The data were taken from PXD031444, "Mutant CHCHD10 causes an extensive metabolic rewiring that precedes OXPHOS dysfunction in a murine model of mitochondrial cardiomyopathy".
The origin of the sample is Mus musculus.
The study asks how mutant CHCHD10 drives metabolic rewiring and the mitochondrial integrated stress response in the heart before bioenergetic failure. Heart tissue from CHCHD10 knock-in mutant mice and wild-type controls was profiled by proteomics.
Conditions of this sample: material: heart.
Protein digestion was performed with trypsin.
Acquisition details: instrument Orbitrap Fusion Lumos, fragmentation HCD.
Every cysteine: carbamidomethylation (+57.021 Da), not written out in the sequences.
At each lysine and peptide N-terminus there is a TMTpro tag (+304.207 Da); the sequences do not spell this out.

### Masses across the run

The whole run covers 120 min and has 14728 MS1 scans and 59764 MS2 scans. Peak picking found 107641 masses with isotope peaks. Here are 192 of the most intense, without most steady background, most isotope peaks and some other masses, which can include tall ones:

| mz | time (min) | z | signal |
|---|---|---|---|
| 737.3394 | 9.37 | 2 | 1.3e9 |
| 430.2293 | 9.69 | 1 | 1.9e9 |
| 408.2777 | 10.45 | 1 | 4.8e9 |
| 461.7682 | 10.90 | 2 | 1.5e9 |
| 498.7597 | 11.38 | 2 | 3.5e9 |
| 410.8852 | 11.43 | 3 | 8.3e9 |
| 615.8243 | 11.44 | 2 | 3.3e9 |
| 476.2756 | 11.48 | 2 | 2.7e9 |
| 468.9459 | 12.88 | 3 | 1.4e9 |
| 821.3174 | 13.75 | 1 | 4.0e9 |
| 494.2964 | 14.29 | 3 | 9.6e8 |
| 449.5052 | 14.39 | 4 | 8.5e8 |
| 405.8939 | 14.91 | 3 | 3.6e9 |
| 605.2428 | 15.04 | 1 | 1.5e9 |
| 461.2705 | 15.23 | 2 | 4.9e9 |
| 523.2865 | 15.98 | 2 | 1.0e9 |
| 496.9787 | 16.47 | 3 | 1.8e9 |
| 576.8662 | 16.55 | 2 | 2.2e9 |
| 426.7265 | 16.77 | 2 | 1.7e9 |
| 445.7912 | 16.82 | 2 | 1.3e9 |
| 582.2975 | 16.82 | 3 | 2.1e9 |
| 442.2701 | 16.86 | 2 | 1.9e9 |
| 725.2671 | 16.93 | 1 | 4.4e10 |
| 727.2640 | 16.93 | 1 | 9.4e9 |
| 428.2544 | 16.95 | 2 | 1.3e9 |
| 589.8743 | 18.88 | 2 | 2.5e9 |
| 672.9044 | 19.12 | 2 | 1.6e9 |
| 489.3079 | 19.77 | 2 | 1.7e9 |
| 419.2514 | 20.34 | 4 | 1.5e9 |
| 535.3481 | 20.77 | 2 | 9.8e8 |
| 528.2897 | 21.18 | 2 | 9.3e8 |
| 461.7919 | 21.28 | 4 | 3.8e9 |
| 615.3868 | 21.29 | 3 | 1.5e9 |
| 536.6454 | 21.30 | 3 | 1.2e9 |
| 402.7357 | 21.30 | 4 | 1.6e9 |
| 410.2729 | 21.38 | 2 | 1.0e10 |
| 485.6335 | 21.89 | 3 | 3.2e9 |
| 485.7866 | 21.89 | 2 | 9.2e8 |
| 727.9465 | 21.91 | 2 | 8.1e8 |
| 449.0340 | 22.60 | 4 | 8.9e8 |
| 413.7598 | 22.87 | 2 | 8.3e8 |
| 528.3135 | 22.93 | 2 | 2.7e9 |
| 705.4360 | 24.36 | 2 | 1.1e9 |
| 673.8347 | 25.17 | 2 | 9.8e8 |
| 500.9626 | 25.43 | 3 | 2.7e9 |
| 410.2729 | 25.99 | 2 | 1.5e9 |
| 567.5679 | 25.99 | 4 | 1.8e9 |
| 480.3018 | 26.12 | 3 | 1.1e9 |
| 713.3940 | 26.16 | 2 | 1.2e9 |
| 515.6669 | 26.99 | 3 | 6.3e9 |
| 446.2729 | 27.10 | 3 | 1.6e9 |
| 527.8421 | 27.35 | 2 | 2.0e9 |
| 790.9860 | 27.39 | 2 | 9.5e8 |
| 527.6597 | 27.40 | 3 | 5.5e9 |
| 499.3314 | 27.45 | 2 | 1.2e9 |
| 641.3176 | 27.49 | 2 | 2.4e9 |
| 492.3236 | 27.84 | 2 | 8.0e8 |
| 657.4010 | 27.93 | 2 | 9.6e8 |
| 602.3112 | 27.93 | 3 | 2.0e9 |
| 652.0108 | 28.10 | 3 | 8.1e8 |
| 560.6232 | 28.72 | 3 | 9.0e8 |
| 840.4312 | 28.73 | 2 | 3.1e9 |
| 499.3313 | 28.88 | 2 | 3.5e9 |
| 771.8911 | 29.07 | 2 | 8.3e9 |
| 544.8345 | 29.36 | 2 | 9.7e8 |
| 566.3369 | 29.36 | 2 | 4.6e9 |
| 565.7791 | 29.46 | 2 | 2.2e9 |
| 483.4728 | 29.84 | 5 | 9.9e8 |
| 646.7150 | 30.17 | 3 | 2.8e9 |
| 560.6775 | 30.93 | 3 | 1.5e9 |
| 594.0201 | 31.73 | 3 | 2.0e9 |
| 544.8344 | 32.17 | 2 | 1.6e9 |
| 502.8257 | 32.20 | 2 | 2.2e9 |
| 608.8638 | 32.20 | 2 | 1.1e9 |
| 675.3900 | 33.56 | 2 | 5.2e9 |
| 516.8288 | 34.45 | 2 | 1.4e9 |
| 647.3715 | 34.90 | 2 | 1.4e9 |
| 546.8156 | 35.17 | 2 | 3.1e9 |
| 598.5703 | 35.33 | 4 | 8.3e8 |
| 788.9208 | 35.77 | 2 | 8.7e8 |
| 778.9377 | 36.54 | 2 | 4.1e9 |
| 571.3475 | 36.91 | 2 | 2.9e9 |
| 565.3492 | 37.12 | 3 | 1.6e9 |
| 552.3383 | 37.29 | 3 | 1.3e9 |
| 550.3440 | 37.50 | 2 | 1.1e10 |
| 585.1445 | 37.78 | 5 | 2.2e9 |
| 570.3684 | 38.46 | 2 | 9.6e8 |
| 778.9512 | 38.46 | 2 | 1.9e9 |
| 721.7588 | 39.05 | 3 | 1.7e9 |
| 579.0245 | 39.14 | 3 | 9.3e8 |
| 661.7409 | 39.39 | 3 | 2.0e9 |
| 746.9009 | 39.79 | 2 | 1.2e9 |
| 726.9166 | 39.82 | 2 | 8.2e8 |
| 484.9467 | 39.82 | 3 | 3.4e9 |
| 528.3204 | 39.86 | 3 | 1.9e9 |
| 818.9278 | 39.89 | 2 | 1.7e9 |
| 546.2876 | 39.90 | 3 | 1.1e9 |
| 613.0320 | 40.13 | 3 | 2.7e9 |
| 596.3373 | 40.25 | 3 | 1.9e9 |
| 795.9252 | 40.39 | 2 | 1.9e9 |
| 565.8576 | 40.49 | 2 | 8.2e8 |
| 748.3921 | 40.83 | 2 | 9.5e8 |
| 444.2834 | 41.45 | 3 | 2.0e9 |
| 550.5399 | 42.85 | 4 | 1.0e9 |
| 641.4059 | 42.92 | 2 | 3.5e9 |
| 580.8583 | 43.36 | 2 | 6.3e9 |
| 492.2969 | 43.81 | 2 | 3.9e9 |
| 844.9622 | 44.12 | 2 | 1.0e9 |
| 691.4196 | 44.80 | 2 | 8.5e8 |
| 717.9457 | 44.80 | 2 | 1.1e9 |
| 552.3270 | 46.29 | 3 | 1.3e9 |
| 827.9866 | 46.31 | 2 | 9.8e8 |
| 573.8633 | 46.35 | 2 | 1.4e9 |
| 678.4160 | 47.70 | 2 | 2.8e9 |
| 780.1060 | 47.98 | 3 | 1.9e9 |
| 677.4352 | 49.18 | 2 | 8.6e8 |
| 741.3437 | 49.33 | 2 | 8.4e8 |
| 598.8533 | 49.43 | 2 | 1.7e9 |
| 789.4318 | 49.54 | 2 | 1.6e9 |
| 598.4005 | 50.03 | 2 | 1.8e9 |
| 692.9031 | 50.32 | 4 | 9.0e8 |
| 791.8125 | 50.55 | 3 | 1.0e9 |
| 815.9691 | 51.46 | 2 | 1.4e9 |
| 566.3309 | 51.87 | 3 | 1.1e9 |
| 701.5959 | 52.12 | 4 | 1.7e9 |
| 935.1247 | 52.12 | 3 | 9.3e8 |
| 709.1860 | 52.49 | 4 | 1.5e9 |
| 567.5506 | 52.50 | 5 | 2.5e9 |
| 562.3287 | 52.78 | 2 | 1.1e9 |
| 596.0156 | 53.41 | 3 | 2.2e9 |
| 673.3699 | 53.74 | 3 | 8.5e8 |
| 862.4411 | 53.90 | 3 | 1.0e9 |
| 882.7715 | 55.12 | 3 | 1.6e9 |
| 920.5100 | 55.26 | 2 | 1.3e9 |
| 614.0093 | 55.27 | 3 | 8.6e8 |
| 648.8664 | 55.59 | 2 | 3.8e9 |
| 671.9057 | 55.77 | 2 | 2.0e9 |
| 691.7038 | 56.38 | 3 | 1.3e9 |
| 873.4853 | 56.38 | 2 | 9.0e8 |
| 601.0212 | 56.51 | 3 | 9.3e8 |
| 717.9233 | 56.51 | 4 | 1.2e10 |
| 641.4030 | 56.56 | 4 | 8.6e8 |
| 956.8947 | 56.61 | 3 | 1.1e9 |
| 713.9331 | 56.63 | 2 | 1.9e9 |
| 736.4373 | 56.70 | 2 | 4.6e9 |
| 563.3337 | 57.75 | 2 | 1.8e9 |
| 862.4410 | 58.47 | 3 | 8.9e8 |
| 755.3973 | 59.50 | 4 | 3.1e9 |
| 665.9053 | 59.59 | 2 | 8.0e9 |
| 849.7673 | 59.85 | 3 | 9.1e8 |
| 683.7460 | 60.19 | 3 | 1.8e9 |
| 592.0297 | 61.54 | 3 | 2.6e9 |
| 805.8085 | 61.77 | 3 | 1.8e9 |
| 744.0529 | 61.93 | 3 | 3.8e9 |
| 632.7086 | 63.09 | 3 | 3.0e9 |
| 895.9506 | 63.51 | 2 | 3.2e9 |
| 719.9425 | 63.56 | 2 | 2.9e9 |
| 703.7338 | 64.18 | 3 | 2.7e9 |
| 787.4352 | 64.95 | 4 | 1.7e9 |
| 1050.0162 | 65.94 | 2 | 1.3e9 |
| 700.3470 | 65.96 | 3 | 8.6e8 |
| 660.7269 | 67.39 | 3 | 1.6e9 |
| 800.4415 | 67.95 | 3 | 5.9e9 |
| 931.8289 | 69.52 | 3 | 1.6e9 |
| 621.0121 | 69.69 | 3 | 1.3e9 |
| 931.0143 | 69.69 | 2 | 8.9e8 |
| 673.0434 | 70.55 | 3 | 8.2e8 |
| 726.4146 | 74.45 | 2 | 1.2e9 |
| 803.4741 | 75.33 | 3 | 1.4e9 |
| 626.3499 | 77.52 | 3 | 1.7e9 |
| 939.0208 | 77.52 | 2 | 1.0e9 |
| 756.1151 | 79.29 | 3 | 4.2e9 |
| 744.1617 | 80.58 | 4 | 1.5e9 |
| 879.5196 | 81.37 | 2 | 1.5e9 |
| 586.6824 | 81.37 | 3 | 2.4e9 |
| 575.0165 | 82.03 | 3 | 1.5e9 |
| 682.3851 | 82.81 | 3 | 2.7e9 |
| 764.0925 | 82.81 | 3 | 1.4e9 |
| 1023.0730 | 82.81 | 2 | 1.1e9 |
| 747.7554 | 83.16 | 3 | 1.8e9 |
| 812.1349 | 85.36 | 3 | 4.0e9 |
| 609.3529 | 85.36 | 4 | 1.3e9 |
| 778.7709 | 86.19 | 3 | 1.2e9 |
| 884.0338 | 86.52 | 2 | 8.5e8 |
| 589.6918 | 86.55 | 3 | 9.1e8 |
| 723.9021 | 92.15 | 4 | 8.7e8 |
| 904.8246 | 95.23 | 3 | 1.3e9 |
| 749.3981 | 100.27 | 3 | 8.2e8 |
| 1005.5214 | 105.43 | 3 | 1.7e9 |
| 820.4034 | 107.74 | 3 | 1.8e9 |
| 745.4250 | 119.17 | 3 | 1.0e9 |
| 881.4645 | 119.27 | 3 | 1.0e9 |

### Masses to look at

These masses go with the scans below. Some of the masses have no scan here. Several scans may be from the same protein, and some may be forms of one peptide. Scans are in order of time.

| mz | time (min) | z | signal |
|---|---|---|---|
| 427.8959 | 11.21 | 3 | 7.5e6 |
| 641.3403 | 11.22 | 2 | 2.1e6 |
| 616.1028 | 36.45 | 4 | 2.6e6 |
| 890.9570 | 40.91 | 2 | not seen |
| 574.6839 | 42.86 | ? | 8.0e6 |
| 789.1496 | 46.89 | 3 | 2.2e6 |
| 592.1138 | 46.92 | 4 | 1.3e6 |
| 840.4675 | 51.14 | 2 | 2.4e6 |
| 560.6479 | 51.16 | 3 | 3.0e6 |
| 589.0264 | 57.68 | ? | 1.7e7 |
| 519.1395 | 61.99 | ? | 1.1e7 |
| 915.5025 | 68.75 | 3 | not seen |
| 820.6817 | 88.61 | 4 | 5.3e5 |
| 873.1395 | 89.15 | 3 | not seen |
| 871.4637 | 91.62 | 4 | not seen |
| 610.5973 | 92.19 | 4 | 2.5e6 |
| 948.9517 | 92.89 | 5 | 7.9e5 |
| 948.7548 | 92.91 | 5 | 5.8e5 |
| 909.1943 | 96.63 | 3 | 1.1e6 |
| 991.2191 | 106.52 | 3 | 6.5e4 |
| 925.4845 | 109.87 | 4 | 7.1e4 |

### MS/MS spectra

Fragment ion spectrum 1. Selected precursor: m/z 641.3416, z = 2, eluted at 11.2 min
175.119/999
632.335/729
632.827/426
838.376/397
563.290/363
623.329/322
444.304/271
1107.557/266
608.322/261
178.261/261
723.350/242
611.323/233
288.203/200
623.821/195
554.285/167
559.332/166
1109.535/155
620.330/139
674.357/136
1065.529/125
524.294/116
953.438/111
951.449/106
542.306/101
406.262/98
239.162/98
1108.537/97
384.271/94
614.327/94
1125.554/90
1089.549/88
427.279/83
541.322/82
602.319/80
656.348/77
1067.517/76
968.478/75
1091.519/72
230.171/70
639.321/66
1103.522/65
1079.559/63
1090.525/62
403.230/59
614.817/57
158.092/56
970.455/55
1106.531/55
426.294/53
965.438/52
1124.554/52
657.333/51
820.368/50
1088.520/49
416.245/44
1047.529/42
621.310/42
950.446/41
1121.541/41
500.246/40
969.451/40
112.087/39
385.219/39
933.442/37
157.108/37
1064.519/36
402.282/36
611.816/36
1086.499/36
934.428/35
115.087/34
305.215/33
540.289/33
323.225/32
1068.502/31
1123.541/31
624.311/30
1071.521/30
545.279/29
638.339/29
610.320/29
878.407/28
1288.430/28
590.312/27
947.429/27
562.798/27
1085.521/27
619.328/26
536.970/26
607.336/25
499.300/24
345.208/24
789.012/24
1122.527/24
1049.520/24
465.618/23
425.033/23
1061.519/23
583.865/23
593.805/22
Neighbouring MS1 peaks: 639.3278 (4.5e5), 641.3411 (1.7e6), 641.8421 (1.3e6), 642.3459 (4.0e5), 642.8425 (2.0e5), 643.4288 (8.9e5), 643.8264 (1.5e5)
Fragment matches:
- 175.119: y1
- 444.304: y3
- 559.332: y4
- 674.357: y5
- 406.262: b1
- 608.322: b3
- 723.350: b4
- 838.376: b5
- 1107.557: b7
- 554.285: b7^2+
- 157.108: y1-18
- 158.092: y1-17
- 426.294: y3-18
- 427.279: y3-17
- 541.322: y4-18
- 542.306: y4-17
- 656.348: y5-18
- 657.333: y5-17
- 590.312: b3-18
- 820.368: b5-18
- 933.442: b6-18
- 1089.549: b7-18
- 1090.525: b7-17
- 545.279: b7-18^2+
- 1079.559: a7
- 632.335: precursor-18^2+
- 632.827: precursor-17^2+
- 385.219: int. DLR
- 500.246: int. DDLR
- 112.087: R-17 immonium
- 305.215: intact tag
- 1091.519: b7-17 13C
Match: TSDDDLRR, near certain
Source protein: Myotubularin (Mtm1, Q9Z2C5)

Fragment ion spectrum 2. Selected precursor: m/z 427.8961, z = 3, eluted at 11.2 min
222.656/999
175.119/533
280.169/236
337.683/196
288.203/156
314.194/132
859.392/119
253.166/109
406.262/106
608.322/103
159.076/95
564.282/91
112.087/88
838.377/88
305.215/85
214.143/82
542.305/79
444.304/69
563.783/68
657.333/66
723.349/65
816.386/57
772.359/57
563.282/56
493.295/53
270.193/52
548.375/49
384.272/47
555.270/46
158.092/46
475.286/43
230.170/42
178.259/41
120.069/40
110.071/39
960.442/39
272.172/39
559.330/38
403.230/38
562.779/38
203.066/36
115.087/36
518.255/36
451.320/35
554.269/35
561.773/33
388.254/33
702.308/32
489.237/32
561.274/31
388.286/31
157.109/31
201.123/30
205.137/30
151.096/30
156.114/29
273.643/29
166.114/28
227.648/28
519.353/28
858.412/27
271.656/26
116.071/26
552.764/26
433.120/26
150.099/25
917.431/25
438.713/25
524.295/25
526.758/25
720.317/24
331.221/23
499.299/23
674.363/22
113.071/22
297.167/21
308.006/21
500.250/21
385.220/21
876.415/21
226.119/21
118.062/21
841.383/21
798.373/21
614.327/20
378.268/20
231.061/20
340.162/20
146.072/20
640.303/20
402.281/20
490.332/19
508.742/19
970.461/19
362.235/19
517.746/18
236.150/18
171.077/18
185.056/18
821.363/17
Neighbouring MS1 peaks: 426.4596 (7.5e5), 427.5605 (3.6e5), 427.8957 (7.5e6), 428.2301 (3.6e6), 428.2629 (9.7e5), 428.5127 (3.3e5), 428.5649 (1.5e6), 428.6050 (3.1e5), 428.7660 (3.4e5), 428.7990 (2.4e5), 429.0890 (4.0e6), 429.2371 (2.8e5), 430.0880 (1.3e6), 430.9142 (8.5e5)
The same neutral mass as scan 1, at another charge and at about the same time. Recurring here: that scan's b1, b3, b4, b5, y1, y3, y4 and y5.
Fragment matches:
- 175.119: y1
- 331.221: y2
- 166.114: y2^2+
- 444.304: y3
- 222.656: y3^2+
- 559.330: y4
- 280.169: y4^2+
- 674.363: y5
- 337.683: y5^2+
- 876.415: y7
- 438.713: y7^2+
- 406.262: b1
- 493.295: b2
- 608.322: b3
- 723.349: b4
- 838.377: b5
- 157.109: y1-18
- 158.092: y1-17
- 314.194: y2-17
- 214.143: y3-17^2+
- 542.305: y4-17
- 271.656: y4-17^2+
- 657.333: y5-17
- 772.359: y6-17
- 858.412: y7-18
- 859.392: y7-17
- 475.286: b2-18
- 378.268: a1
- 185.056: int. SD-18
- 203.066: int. SD
- 231.061: int. DD
- 270.193: int. LR
- 385.220: int. DLR
- 433.120: int. SDDD
- 500.250: int. DDLR
- 112.087: R-17 immonium
- 305.215: intact tag
Match: TSDDDLRR, near certain
Source protein: Myotubularin (Mtm1, Q9Z2C5)

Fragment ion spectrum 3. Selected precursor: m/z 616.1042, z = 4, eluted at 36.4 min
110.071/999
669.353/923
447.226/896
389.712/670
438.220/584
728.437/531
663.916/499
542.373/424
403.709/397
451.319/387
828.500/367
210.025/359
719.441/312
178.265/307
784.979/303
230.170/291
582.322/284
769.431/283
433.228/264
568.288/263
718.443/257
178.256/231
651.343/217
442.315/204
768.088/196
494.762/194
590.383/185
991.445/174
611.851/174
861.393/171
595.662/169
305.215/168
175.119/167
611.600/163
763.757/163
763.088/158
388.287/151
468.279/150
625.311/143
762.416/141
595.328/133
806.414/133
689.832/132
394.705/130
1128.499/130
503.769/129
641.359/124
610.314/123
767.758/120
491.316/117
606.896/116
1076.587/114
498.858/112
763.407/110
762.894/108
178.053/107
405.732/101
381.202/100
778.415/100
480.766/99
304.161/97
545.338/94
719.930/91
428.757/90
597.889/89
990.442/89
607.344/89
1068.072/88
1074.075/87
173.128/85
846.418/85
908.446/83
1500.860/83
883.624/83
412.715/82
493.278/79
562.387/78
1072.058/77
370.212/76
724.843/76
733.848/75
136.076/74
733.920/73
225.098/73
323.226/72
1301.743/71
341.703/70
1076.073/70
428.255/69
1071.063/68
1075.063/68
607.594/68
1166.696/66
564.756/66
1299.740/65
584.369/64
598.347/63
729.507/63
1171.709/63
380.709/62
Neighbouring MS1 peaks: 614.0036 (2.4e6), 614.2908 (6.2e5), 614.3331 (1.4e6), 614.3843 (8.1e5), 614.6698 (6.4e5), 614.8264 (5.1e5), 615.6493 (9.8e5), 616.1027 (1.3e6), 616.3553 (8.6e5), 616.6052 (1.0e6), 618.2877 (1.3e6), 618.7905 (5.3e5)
Fragment matches:
- 451.319: y1
- 883.624: y2
- 442.315: y2^2+
- 498.858: y3^2+
- 542.373: y4^2+
- 606.896: y5^2+
- 663.916: y6^2+
- 728.437: y7^2+
- 784.979: y8^2+
- 828.500: y9^2+
- 598.347: y10^3+
- 468.279: b1
- 582.322: b2
- 669.353: b3
- 806.414: b4
- 403.709: b4^2+
- 447.226: b5^2+
- 503.769: b6^2+
- 568.288: b7^2+
- 625.311: b8^2+
- 689.832: b9^2+
- 597.889: y5-18^2+
- 719.930: y7-17^2+
- 651.343: b3-18
- 394.705: b4-18^2+
- 438.220: b5-18^2+
- 494.762: b6-18^2+
- 641.359: a3
- 778.415: a4
- 611.600: precursor-18^4+
- 611.851: precursor-17^4+
- 225.098: int. SH
- 110.071: H immonium
- 136.076: Y immonium
- 305.215: intact tag
Match: YNSHSLENESIKK, near certain
Source protein: Myotubularin (Mtm1, Q9Z2C5)

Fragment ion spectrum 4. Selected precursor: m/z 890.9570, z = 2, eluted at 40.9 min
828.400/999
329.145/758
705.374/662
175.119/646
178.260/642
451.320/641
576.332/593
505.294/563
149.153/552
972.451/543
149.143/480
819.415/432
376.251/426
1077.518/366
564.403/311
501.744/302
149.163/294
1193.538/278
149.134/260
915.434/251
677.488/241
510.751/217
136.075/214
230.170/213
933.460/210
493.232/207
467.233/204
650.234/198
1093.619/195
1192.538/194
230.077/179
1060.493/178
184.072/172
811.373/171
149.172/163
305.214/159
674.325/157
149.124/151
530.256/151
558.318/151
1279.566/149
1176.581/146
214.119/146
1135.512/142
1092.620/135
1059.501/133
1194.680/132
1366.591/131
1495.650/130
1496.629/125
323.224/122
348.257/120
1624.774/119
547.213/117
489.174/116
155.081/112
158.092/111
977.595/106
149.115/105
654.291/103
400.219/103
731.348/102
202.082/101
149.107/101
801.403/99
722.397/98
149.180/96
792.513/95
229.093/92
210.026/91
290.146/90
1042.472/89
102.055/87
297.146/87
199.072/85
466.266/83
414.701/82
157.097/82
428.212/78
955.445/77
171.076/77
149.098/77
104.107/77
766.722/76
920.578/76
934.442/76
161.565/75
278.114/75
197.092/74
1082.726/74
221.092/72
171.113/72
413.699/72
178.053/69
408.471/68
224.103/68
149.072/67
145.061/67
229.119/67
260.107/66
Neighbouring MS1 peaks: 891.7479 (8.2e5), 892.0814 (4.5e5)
Fragment matches: -
Match: unknown
Several fragments fit a peptide of similar m/z: AEAENNSGVESSGYGSPGPTWDR, 3+, precursor 891.08. Ions: y1 175.119, y2 290.146, b2 505.294, b3 576.332, y5 674.325, b4 705.374, y6 731.348, b5 819.415, y7 828.400, y8 915.434, b6 933.460, y9 972.451, b8 1077.518, y10 1135.512, b9 1176.581, y11 1192.538, y12 1279.566, y14 1495.650

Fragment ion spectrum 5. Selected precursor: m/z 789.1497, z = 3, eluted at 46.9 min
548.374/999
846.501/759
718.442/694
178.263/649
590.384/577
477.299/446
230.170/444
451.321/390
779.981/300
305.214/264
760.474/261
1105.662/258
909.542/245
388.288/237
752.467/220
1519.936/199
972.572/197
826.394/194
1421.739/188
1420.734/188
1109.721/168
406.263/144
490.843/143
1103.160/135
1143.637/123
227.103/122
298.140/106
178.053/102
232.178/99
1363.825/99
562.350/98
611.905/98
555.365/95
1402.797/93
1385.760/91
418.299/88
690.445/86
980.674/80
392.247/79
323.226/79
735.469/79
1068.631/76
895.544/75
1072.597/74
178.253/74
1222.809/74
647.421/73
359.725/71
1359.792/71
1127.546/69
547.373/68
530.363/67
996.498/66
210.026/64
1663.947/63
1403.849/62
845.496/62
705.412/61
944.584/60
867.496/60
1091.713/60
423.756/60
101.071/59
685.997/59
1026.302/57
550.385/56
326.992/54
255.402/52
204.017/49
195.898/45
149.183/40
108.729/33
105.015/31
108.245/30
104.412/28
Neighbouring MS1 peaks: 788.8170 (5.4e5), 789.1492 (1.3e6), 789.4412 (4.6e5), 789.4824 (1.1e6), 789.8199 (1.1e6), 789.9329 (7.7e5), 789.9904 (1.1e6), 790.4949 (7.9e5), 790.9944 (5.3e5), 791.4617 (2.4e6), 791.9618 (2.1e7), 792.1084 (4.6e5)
Fragment matches:
- 451.321: y1
- 548.374: y2
- 980.674: y3
- 490.843: y3^2+
- 1109.721: y4
- 555.365: y4^2+
- 1222.809: y5
- 611.905: y5^2+
- 647.421: y6^2+
- 1519.936: y8
- 760.474: y8^2+
- 406.263: b1
- 477.299: b2
- 590.384: b3
- 718.442: b4
- 846.501: b5
- 1072.597: b7
- 1143.637: b8
- 1385.760: b10
- 909.542: b11^2+
- 530.363: y2-18
- 1091.713: y4-18
- 690.445: a4
- 227.103: int. PE
- 298.140: int. PEA
- 562.350: int. EK
- 972.572: int. PEAIEK
- 101.071: Q immonium
- 305.214: intact tag
Match: TALQQPEAIEKPK, near certain
Source protein: Dual specificity calcium/calmodulin-dependent 3',5'-cyclic nucleotide phosphodiesterase 1C (Pde1c, Q64338)
Probable second peptide in the scan: SMSTDGLMK, 2+, precursor 789.43. Ions: y4 752.467, b5 826.394, y5 867.496, b7 996.498, b8 1127.546

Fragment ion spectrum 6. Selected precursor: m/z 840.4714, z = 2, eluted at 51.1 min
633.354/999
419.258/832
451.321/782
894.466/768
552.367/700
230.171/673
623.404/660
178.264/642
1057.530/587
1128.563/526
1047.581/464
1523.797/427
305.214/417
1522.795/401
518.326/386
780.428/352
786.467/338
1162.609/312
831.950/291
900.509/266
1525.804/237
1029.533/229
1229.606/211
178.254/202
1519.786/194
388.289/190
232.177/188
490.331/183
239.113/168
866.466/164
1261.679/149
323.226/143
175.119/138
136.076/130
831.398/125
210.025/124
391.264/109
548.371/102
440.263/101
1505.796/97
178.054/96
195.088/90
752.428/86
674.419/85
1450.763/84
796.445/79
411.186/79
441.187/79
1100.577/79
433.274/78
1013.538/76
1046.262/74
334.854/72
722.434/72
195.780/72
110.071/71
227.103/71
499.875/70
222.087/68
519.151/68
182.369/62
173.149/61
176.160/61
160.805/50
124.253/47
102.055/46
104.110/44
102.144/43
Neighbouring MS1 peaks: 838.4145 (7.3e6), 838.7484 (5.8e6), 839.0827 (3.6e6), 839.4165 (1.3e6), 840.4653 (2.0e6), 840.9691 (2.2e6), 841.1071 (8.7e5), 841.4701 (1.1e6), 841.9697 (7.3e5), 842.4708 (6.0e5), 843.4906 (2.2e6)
Fragment matches:
- 451.321: y1
- 552.367: y2
- 623.404: y3
- 786.467: y4
- 900.509: y5
- 1047.581: y6
- 1162.609: y7
- 1261.679: y8
- 419.258: b1
- 518.326: b2
- 633.354: b3
- 780.428: b4
- 894.466: b5
- 1057.530: b6
- 1128.563: b7
- 1229.606: b8
- 391.264: a1
- 490.331: a2
- 752.428: a4
- 866.466: a5
- 1029.533: a6
- 1100.577: a7
- 831.950: precursor-17^2+
- 136.076: Y immonium
- 305.214: intact tag
Match: NVDFNYATK, near certain
Source protein: Ataxin-2-like protein (Atxn2l, Q7TQH0)

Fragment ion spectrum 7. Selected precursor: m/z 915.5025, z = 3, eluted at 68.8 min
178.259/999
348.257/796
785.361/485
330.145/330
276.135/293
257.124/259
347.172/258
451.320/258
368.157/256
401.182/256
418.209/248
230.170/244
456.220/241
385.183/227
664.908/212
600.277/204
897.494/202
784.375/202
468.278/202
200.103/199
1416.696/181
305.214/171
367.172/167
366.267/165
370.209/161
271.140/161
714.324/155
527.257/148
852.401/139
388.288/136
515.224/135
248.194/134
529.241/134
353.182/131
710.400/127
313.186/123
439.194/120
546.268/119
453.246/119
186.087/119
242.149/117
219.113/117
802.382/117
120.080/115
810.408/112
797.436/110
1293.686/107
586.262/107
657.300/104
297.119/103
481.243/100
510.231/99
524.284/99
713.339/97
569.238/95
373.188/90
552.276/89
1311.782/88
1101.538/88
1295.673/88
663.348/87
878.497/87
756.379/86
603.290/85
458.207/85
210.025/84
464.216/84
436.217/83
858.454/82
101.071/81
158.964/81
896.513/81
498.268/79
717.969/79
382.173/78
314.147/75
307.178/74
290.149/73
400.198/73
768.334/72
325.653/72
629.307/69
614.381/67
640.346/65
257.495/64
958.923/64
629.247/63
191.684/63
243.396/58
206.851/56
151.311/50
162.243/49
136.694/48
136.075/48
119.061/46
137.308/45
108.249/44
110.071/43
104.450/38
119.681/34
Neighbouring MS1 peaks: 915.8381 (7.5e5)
Fragment matches:
- 451.320: y1
- 614.381: y2
- 858.454: y4
- 1101.538: y6
- 1416.696: y9
- 468.278: b1
- 710.400: b3
- 797.436: b4
- 896.513: b5
- 664.908: b6^2+
- 878.497: b5-18
- 1311.782: b6-17
- 120.080: F immonium
- 136.075: Y immonium
- 305.214: intact tag
Match: YLESVKPFANEDEYK, very likely
Source protein: Peroxisomal carnitine O-octanoyltransferase (Crot, Q9DC50)

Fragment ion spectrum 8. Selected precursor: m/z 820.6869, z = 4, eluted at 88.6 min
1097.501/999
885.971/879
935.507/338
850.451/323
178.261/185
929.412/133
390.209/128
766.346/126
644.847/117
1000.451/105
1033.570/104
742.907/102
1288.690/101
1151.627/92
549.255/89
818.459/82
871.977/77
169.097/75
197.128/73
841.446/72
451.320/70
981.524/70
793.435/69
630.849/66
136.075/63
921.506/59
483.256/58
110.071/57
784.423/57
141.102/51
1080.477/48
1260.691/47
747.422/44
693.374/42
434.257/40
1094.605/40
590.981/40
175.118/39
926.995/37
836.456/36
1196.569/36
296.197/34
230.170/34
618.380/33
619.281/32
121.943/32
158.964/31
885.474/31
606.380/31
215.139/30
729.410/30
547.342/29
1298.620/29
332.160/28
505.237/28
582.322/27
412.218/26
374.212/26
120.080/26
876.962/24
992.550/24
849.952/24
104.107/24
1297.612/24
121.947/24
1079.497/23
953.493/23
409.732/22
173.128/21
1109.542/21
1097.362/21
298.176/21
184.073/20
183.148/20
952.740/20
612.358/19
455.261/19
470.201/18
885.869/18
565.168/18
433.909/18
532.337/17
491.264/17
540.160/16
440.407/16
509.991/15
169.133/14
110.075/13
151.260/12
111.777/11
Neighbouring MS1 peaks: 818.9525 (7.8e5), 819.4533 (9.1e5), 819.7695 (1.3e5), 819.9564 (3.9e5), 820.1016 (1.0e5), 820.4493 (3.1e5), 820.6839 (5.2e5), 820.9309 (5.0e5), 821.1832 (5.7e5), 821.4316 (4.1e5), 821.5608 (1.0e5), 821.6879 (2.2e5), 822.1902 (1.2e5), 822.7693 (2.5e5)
Fragment matches:
- 175.118: y1
- 390.209: y3
- 505.237: y4
- 619.281: y5
- 766.346: y6
- 929.412: y7
- 1000.451: y8
- 1097.501: y9
- 549.255: y9^2+
- 1196.569: y10
- 1297.612: y11
- 434.257: b1
- 547.342: b2
- 618.380: b3
- 747.422: b4
- 818.459: b5
- 981.524: b6
- 1094.605: b7
- 1151.627: b8
- 1288.690: b9
- 644.847: b9^2+
- 693.374: b10^2+
- 742.907: b11^2+
- 793.435: b12^2+
- 850.451: b13^2+
- 885.971: b14^2+
- 935.507: b15^2+
- 1079.497: y9-18
- 1080.477: y9-17
- 729.410: b4-18
- 784.423: b12-18^2+
- 841.446: b13-18^2+
- 876.962: b14-18^2+
- 926.995: b15-17^2+
- 1033.570: b17-18^2+
- 1260.691: a9
- 141.102: int. PA-28
- 169.097: int. PA
- 169.133: int. PV-28
- 197.128: int. PV
- 215.139: int. IT
- 298.176: int. PVT
- 332.160: int. PAY
- 412.218: int. PVTN
- 483.256: int. PVTNA
- 582.322: int. PVTNAV
- 110.071: H immonium
- 120.080: F immonium
- 136.075: Y immonium
- 1298.620: y11 13C
Match: EIAEAYLGHPVTNAVITVPAYFNDSQR, very likely
Source protein: Heat shock 70 kDa protein 1A (Hspa1a, Q61696) (or a close relative)

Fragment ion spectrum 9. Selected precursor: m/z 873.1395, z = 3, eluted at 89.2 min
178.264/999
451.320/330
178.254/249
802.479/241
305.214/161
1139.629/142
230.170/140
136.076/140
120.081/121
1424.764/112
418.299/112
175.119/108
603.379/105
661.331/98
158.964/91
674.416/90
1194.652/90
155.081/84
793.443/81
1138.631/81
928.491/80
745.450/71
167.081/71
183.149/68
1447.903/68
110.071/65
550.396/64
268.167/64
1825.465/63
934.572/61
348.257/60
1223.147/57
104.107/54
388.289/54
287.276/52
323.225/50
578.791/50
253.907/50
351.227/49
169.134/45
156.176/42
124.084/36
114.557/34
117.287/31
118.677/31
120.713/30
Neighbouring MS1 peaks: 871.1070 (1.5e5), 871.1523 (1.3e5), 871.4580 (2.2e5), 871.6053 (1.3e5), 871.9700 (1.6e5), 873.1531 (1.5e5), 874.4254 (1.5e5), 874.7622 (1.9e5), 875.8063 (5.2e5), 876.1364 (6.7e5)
Fragment matches:
- 175.119: y1
- 661.331: y5
- 928.491: y8
- 1138.631: y10
- 418.299: b1
- 603.379: b4
- 674.416: b5
- 745.450: b6
- 802.479: b7
- 268.167: int. PLG
- 136.076: Y immonium
- 305.214: intact tag
- 1139.629: y10 13C
Match: LGAGAAGLYDPSTPLGPLPYPER as its M+1 isotope, very likely
Source protein: SH3 and multiple ankyrin repeat domains protein 3 (Shank3, Q4ACU6)

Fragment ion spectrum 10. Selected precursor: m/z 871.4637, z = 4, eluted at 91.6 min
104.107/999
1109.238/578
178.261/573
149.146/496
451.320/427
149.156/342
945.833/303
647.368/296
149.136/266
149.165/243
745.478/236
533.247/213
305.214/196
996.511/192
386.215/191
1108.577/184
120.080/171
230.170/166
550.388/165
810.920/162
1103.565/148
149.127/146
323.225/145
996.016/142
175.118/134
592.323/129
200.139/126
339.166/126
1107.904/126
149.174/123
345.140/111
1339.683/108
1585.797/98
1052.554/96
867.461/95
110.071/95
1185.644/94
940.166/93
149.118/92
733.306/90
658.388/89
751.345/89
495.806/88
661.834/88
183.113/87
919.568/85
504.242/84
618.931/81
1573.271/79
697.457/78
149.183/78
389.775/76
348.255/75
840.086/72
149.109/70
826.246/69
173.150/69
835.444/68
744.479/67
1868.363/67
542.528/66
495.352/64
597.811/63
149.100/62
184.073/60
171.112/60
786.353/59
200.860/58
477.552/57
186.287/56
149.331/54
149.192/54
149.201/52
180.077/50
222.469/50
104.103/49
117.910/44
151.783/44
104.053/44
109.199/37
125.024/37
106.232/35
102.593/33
Fragment matches:
- 175.118: y1
- 386.215: y3
- 919.568: y5
- 495.806: y6^2+
- 945.833: y21^3+
- 647.368: b3
- 597.811: b7^2+
- 661.834: b8^2+
- 810.920: b11^2+
- 867.461: b12^2+
- 996.016: b14^2+
- 1052.554: b15^2+
- 104.053: M immonium
- 120.080: F immonium
- 305.214: intact tag
- 996.511: b14^2+ 13C
Match: LNDFRDEQIGQLQELMQEATKPNR as its M+1 isotope, very likely
Source protein: Succinate dehydrogenase assembly factor 3, mitochondrial (Sdhaf3, Q8BQU3)

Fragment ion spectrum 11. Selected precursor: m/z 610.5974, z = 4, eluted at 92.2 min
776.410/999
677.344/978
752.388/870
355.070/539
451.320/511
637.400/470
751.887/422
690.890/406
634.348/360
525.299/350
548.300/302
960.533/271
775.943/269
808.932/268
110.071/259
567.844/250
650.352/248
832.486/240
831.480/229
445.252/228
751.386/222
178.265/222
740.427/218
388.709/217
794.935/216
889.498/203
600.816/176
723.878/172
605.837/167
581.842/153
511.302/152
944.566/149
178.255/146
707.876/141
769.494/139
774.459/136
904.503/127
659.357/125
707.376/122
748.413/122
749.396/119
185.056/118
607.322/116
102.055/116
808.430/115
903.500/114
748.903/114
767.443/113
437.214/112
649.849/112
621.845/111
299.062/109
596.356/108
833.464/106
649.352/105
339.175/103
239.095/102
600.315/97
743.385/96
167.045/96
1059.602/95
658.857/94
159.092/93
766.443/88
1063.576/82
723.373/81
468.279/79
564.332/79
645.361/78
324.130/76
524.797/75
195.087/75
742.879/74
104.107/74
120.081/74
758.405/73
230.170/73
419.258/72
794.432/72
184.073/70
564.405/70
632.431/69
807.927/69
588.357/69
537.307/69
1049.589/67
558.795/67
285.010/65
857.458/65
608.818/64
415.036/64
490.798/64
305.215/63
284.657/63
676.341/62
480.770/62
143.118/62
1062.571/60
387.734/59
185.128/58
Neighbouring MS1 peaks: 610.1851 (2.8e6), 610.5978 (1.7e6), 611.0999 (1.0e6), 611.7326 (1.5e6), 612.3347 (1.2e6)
Fragment matches:
- 451.320: y1
- 637.400: y2
- 774.459: y3
- 387.734: y3^2+
- 831.480: y4
- 944.566: y5
- 537.307: y6^2+
- 605.837: y7^2+
- 634.348: y8^2+
- 690.890: y9^2+
- 740.427: y10^2+
- 775.943: y11^2+
- 832.486: y12^2+
- 419.258: b1
- 548.300: b2
- 677.344: b3
- 776.410: b4
- 889.498: b5
- 960.533: b6
- 1059.602: b7
- 748.413: b11^2+
- 833.464: b13^2+
- 758.405: b4-18
- 649.352: a3
- 185.128: int. LA
- 195.087: int. GH
- 324.130: int. GHE
- 437.214: int. LGHE
- 102.055: E immonium
- 110.071: H immonium
- 159.092: W immonium
- 305.215: intact tag
Match: NEEVLAVLGHELGHWK, near certain
Source protein: CAAX prenyl protease 1 homolog (Zmpste24, Q80W54)

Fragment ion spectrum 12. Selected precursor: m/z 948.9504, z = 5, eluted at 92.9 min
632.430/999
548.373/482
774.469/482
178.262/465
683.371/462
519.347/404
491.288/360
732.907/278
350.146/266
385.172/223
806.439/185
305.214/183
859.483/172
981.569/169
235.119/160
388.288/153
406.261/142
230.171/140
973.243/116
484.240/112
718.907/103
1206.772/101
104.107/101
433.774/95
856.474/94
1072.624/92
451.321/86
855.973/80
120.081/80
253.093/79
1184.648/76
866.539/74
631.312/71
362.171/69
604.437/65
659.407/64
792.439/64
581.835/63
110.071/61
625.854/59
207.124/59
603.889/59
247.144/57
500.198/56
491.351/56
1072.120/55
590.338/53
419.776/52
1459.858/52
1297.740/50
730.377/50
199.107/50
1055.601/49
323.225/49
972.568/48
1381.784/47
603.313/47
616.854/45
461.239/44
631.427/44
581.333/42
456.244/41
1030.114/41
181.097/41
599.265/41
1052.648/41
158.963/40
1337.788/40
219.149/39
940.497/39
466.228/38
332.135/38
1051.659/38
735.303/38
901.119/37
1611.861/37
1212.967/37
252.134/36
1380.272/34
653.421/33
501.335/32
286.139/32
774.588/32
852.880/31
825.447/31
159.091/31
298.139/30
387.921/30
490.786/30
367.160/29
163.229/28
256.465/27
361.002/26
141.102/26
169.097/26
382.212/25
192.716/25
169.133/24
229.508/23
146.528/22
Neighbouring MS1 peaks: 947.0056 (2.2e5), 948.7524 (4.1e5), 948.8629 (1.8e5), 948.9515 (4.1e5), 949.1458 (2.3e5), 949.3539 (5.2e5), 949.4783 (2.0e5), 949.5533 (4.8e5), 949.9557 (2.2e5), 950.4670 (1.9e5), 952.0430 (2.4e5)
Fragment matches:
- 451.321: y1
- 548.373: y2
- 774.469: y4
- 1206.772: y5
- 603.889: y5^2+
- 653.421: y6^2+
- 406.261: b1
- 519.347: b2
- 632.430: b3
- 866.539: b5
- 433.774: b5^2+
- 981.569: b6
- 491.288: b6^2+
- 590.338: b8^2+
- 625.854: b9^2+
- 683.371: b10^2+
- 732.907: b11^2+
- 1611.861: b12
- 806.439: b12^2+
- 855.973: b13^2+
- 659.407: y3-18
- 972.568: y11-17^2+
- 501.335: b2-18
- 581.333: b8-18^2+
- 616.854: b9-18^2+
- 491.351: a2
- 604.437: a3
- 141.102: int. PA-28
- 169.097: int. PA
- 181.097: int. PT-18
- 199.107: int. PT
- 207.124: int. PH-28
- 219.149: int. VF-28
- 235.119: int. PH
- 247.144: int. VF
- 253.093: int. HD
- 286.139: int. ADV
- 298.139: int. PAE
- 350.146: int. PHD
- 362.171: int. DVF
- 385.172: int. DPTA
- 461.239: int. DVFV
- 484.240: int. PTADV
- 631.312: int. PTADVF
- 859.483: int. PAEEK
- 110.071: H immonium
- 120.081: F immonium
- 159.091: W immonium
- 305.214: intact tag
- 581.835: b8-18^2+ 13C
- 856.474: b13^2+ 13C
Match: TILPHDPTADVFVIPAEEKPVEIQWVKPEPK as its M+1 isotope, likely / TILPHDPTADVFVIPAEEKPVEIQ(deam)WVKPEPK, long shot
Source protein: Ribosome biogenesis protein BRX1 homolog (Brix1, Q9DCA5)

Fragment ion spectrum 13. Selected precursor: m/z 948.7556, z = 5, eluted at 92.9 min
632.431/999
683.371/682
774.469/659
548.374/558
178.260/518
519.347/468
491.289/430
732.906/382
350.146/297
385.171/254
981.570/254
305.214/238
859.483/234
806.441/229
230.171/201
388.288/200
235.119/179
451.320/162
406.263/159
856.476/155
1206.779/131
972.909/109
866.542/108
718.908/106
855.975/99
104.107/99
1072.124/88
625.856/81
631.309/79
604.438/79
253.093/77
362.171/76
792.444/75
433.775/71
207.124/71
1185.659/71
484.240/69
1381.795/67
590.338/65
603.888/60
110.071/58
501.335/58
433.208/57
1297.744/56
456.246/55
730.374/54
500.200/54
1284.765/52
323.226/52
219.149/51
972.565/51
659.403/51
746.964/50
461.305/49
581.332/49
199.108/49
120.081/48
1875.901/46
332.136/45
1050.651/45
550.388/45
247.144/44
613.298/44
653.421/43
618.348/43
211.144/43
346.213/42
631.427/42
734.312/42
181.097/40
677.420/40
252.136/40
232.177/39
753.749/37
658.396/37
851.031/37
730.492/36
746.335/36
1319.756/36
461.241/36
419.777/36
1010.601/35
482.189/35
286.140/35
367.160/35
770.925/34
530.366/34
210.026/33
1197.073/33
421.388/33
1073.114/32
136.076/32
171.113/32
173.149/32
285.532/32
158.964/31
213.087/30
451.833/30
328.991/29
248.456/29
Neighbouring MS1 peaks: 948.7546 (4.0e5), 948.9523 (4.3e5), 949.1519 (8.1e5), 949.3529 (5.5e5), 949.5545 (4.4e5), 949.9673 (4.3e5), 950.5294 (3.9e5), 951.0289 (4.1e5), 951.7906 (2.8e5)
Fragment matches:
- 451.320: y1
- 548.374: y2
- 677.420: y3
- 774.469: y4
- 1206.779: y5
- 603.888: y5^2+
- 653.421: y6^2+
- 972.909: y17^3+
- 1010.601: y18^3+
- 406.263: b1
- 519.347: b2
- 632.431: b3
- 866.542: b5
- 433.775: b5^2+
- 981.570: b6
- 491.289: b6^2+
- 590.338: b8^2+
- 625.856: b9^2+
- 683.371: b10^2+
- 732.906: b11^2+
- 806.441: b12^2+
- 855.975: b13^2+
- 530.366: y2-18
- 659.403: y3-18
- 501.335: b2-18
- 581.332: b8-18^2+
- 604.438: a3
- 171.113: int. PT-28
- 181.097: int. PT-18
- 199.108: int. PT
- 207.124: int. PH-28
- 211.144: int. LP
- 213.087: int. DP
- 219.149: int. VF-28
- 235.119: int. PH
- 247.144: int. VF
- 253.093: int. HD
- 286.140: int. ADV
- 346.213: int. VFV
- 350.146: int. PHD
- 362.171: int. DVF
- 385.171: int. DPTA
- 433.208: int. ADVF
- 461.241: int. DVFV
- 484.240: int. PTADV
- 631.309: int. PTADVF
- 859.483: int. PAEEK
- 110.071: H immonium
- 120.081: F immonium
- 305.214: intact tag
- 856.476: b13^2+ 13C
Match: TILPHDPTADVFVIPAEEKPVEIQWVKPEPK, near certain
Source protein: Ribosome biogenesis protein BRX1 homolog (Brix1, Q9DCA5)

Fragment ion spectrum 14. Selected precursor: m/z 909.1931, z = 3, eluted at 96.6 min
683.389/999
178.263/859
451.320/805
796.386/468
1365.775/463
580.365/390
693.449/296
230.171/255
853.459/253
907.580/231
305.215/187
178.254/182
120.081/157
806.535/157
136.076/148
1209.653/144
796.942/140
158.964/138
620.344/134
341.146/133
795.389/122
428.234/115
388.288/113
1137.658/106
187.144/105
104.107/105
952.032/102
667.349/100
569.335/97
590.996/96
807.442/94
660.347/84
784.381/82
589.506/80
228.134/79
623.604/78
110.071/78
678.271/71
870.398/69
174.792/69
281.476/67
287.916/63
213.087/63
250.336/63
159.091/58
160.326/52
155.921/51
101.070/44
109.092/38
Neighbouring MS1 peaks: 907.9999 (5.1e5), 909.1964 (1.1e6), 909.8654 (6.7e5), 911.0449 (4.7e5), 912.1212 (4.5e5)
Fragment matches:
- 451.320: y1
- 580.365: y2
- 693.449: y3
- 806.535: y4
- 907.580: y5
- 1137.658: b7
- 569.335: b7^2+
- 1365.775: b9
- 683.389: b9^2+
- 853.459: b12^2+
- 213.087: int. DP
- 228.134: int. NL
- 341.146: int. PEN
- 136.076: Y immonium
- 305.215: intact tag
Match: AREYLISLDPENLTLLEK, very likely
Source protein: Peroxisomal carnitine O-octanoyltransferase (Crot, Q9DC50)

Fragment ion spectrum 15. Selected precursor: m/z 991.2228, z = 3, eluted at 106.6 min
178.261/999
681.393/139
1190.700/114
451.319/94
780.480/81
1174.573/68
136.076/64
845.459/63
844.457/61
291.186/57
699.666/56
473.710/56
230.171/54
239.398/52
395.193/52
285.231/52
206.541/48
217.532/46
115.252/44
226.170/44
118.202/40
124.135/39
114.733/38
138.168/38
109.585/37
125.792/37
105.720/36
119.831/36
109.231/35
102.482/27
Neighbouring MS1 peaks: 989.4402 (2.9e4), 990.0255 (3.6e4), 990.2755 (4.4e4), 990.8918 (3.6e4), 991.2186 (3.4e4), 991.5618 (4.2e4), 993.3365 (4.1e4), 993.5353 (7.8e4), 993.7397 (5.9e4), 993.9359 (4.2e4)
Fragment matches:
- 451.319: y1
- 780.480: y4
- 1190.700: y8
- 681.393: b3
- 844.457: b4
- 1174.573: b7
- 136.076: Y immonium
- 845.459: b4 13C
Match: TFQYQDSLPSLPVPALEESLK as its M+1 isotope, very likely
Source protein: Peroxisomal carnitine O-octanoyltransferase (Crot, Q9DC50)

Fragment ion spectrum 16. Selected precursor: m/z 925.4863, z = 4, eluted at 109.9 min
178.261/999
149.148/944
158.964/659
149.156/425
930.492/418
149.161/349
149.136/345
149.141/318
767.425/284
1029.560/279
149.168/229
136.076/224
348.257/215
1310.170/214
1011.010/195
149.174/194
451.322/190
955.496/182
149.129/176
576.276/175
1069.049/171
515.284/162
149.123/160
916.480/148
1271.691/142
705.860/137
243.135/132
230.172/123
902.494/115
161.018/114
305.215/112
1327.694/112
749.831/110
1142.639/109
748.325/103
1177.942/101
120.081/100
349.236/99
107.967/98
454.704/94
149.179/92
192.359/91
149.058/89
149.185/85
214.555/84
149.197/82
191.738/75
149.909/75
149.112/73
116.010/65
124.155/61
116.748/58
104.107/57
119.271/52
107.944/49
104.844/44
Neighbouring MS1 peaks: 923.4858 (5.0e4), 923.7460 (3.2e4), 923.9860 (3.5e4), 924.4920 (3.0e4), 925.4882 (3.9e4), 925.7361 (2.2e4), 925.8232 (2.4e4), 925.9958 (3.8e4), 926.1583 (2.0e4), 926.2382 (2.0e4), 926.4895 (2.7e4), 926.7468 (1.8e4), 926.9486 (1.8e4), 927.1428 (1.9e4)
Fragment matches:
- 576.276: y5
- 748.325: y7
- 705.860: y10^2+
- 955.496: y15^2+
- 1069.049: y17^2+
- 767.425: b4
- 930.492: b5
- 1029.560: b6
- 1142.639: b7
- 1271.691: b8
- 1011.010: y16-17^2+
- 902.494: a5
- 120.081: F immonium
- 136.076: Y immonium
- 305.215: intact tag
Match: FIDSYVLEYQVQGLLTDKTEGDGESQR, very likely
Source protein: CBP80/20-dependent translation initiation factor (Ctif, Q6PEE2)

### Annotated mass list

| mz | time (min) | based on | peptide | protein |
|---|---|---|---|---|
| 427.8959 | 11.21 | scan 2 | TSDDDLRR | Mtm1 |
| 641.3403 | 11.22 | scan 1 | TSDDDLRR | Mtm1 |
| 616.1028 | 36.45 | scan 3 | YNSHSLENESIKK | Mtm1 |
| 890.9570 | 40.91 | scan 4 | unknown | - |
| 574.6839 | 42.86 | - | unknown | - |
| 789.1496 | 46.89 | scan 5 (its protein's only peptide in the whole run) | TALQQPEAIEKPK | Pde1c (rests on one peptide) |
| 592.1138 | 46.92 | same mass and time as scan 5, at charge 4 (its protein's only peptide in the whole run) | TALQQPEAIEKPK | Pde1c (rests on one peptide) |
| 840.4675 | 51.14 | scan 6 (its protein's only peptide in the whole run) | NVDFNYATK | Atxn2l (rests on one peptide) |
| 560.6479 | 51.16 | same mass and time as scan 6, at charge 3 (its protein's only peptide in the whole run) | NVDFNYATK | Atxn2l (rests on one peptide) |
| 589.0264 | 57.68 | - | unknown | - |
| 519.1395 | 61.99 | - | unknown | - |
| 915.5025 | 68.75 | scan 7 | YLESVKPFANEDEYK | Crot |
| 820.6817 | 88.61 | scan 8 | EIAEAYLGHPVTNAVITVPAYFNDSQR | Hspa1a (or a close relative) |
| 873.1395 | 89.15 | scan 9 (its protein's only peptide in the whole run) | LGAGAAGLYDPSTPLGPLPYPER as its M+1 isotope | Shank3 (rests on one peptide) |
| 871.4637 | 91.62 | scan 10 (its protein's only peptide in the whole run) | LNDFRDEQIGQLQELMQEATKPNR as its M+1 isotope | Sdhaf3 (rests on one peptide) |
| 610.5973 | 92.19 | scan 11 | NEEVLAVLGHELGHWK | Zmpste24 |
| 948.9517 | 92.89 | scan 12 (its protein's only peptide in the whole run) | TILPHDPTADVFVIPAEEKPVEIQWVKPEPK as its M+1 isotope (uncertain) | Brix1 (rests on one peptide) |
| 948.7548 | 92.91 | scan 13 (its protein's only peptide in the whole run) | TILPHDPTADVFVIPAEEKPVEIQWVKPEPK | Brix1 (rests on one peptide) |
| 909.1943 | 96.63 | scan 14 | AREYLISLDPENLTLLEK | Crot |
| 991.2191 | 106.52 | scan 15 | TFQYQDSLPSLPVPALEESLK as its M+1 isotope | Crot |
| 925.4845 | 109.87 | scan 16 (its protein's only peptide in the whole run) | FIDSYVLEYQVQGLLTDKTEGDGESQR | Ctif (rests on one peptide) |

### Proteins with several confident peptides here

- Scans 1, 2 and 3: 2 peptides of Myotubularin (Mtm1, Q9Z2C5). These scans cover residues 9-21 and 208-215 of its 603 residues.
- Scans 7, 14 and 15: 3 peptides of Peroxisomal carnitine O-octanoyltransferase (Crot, Q9DC50). These scans cover residues 13-33, 35-49 and 251-268 of its 612 residues.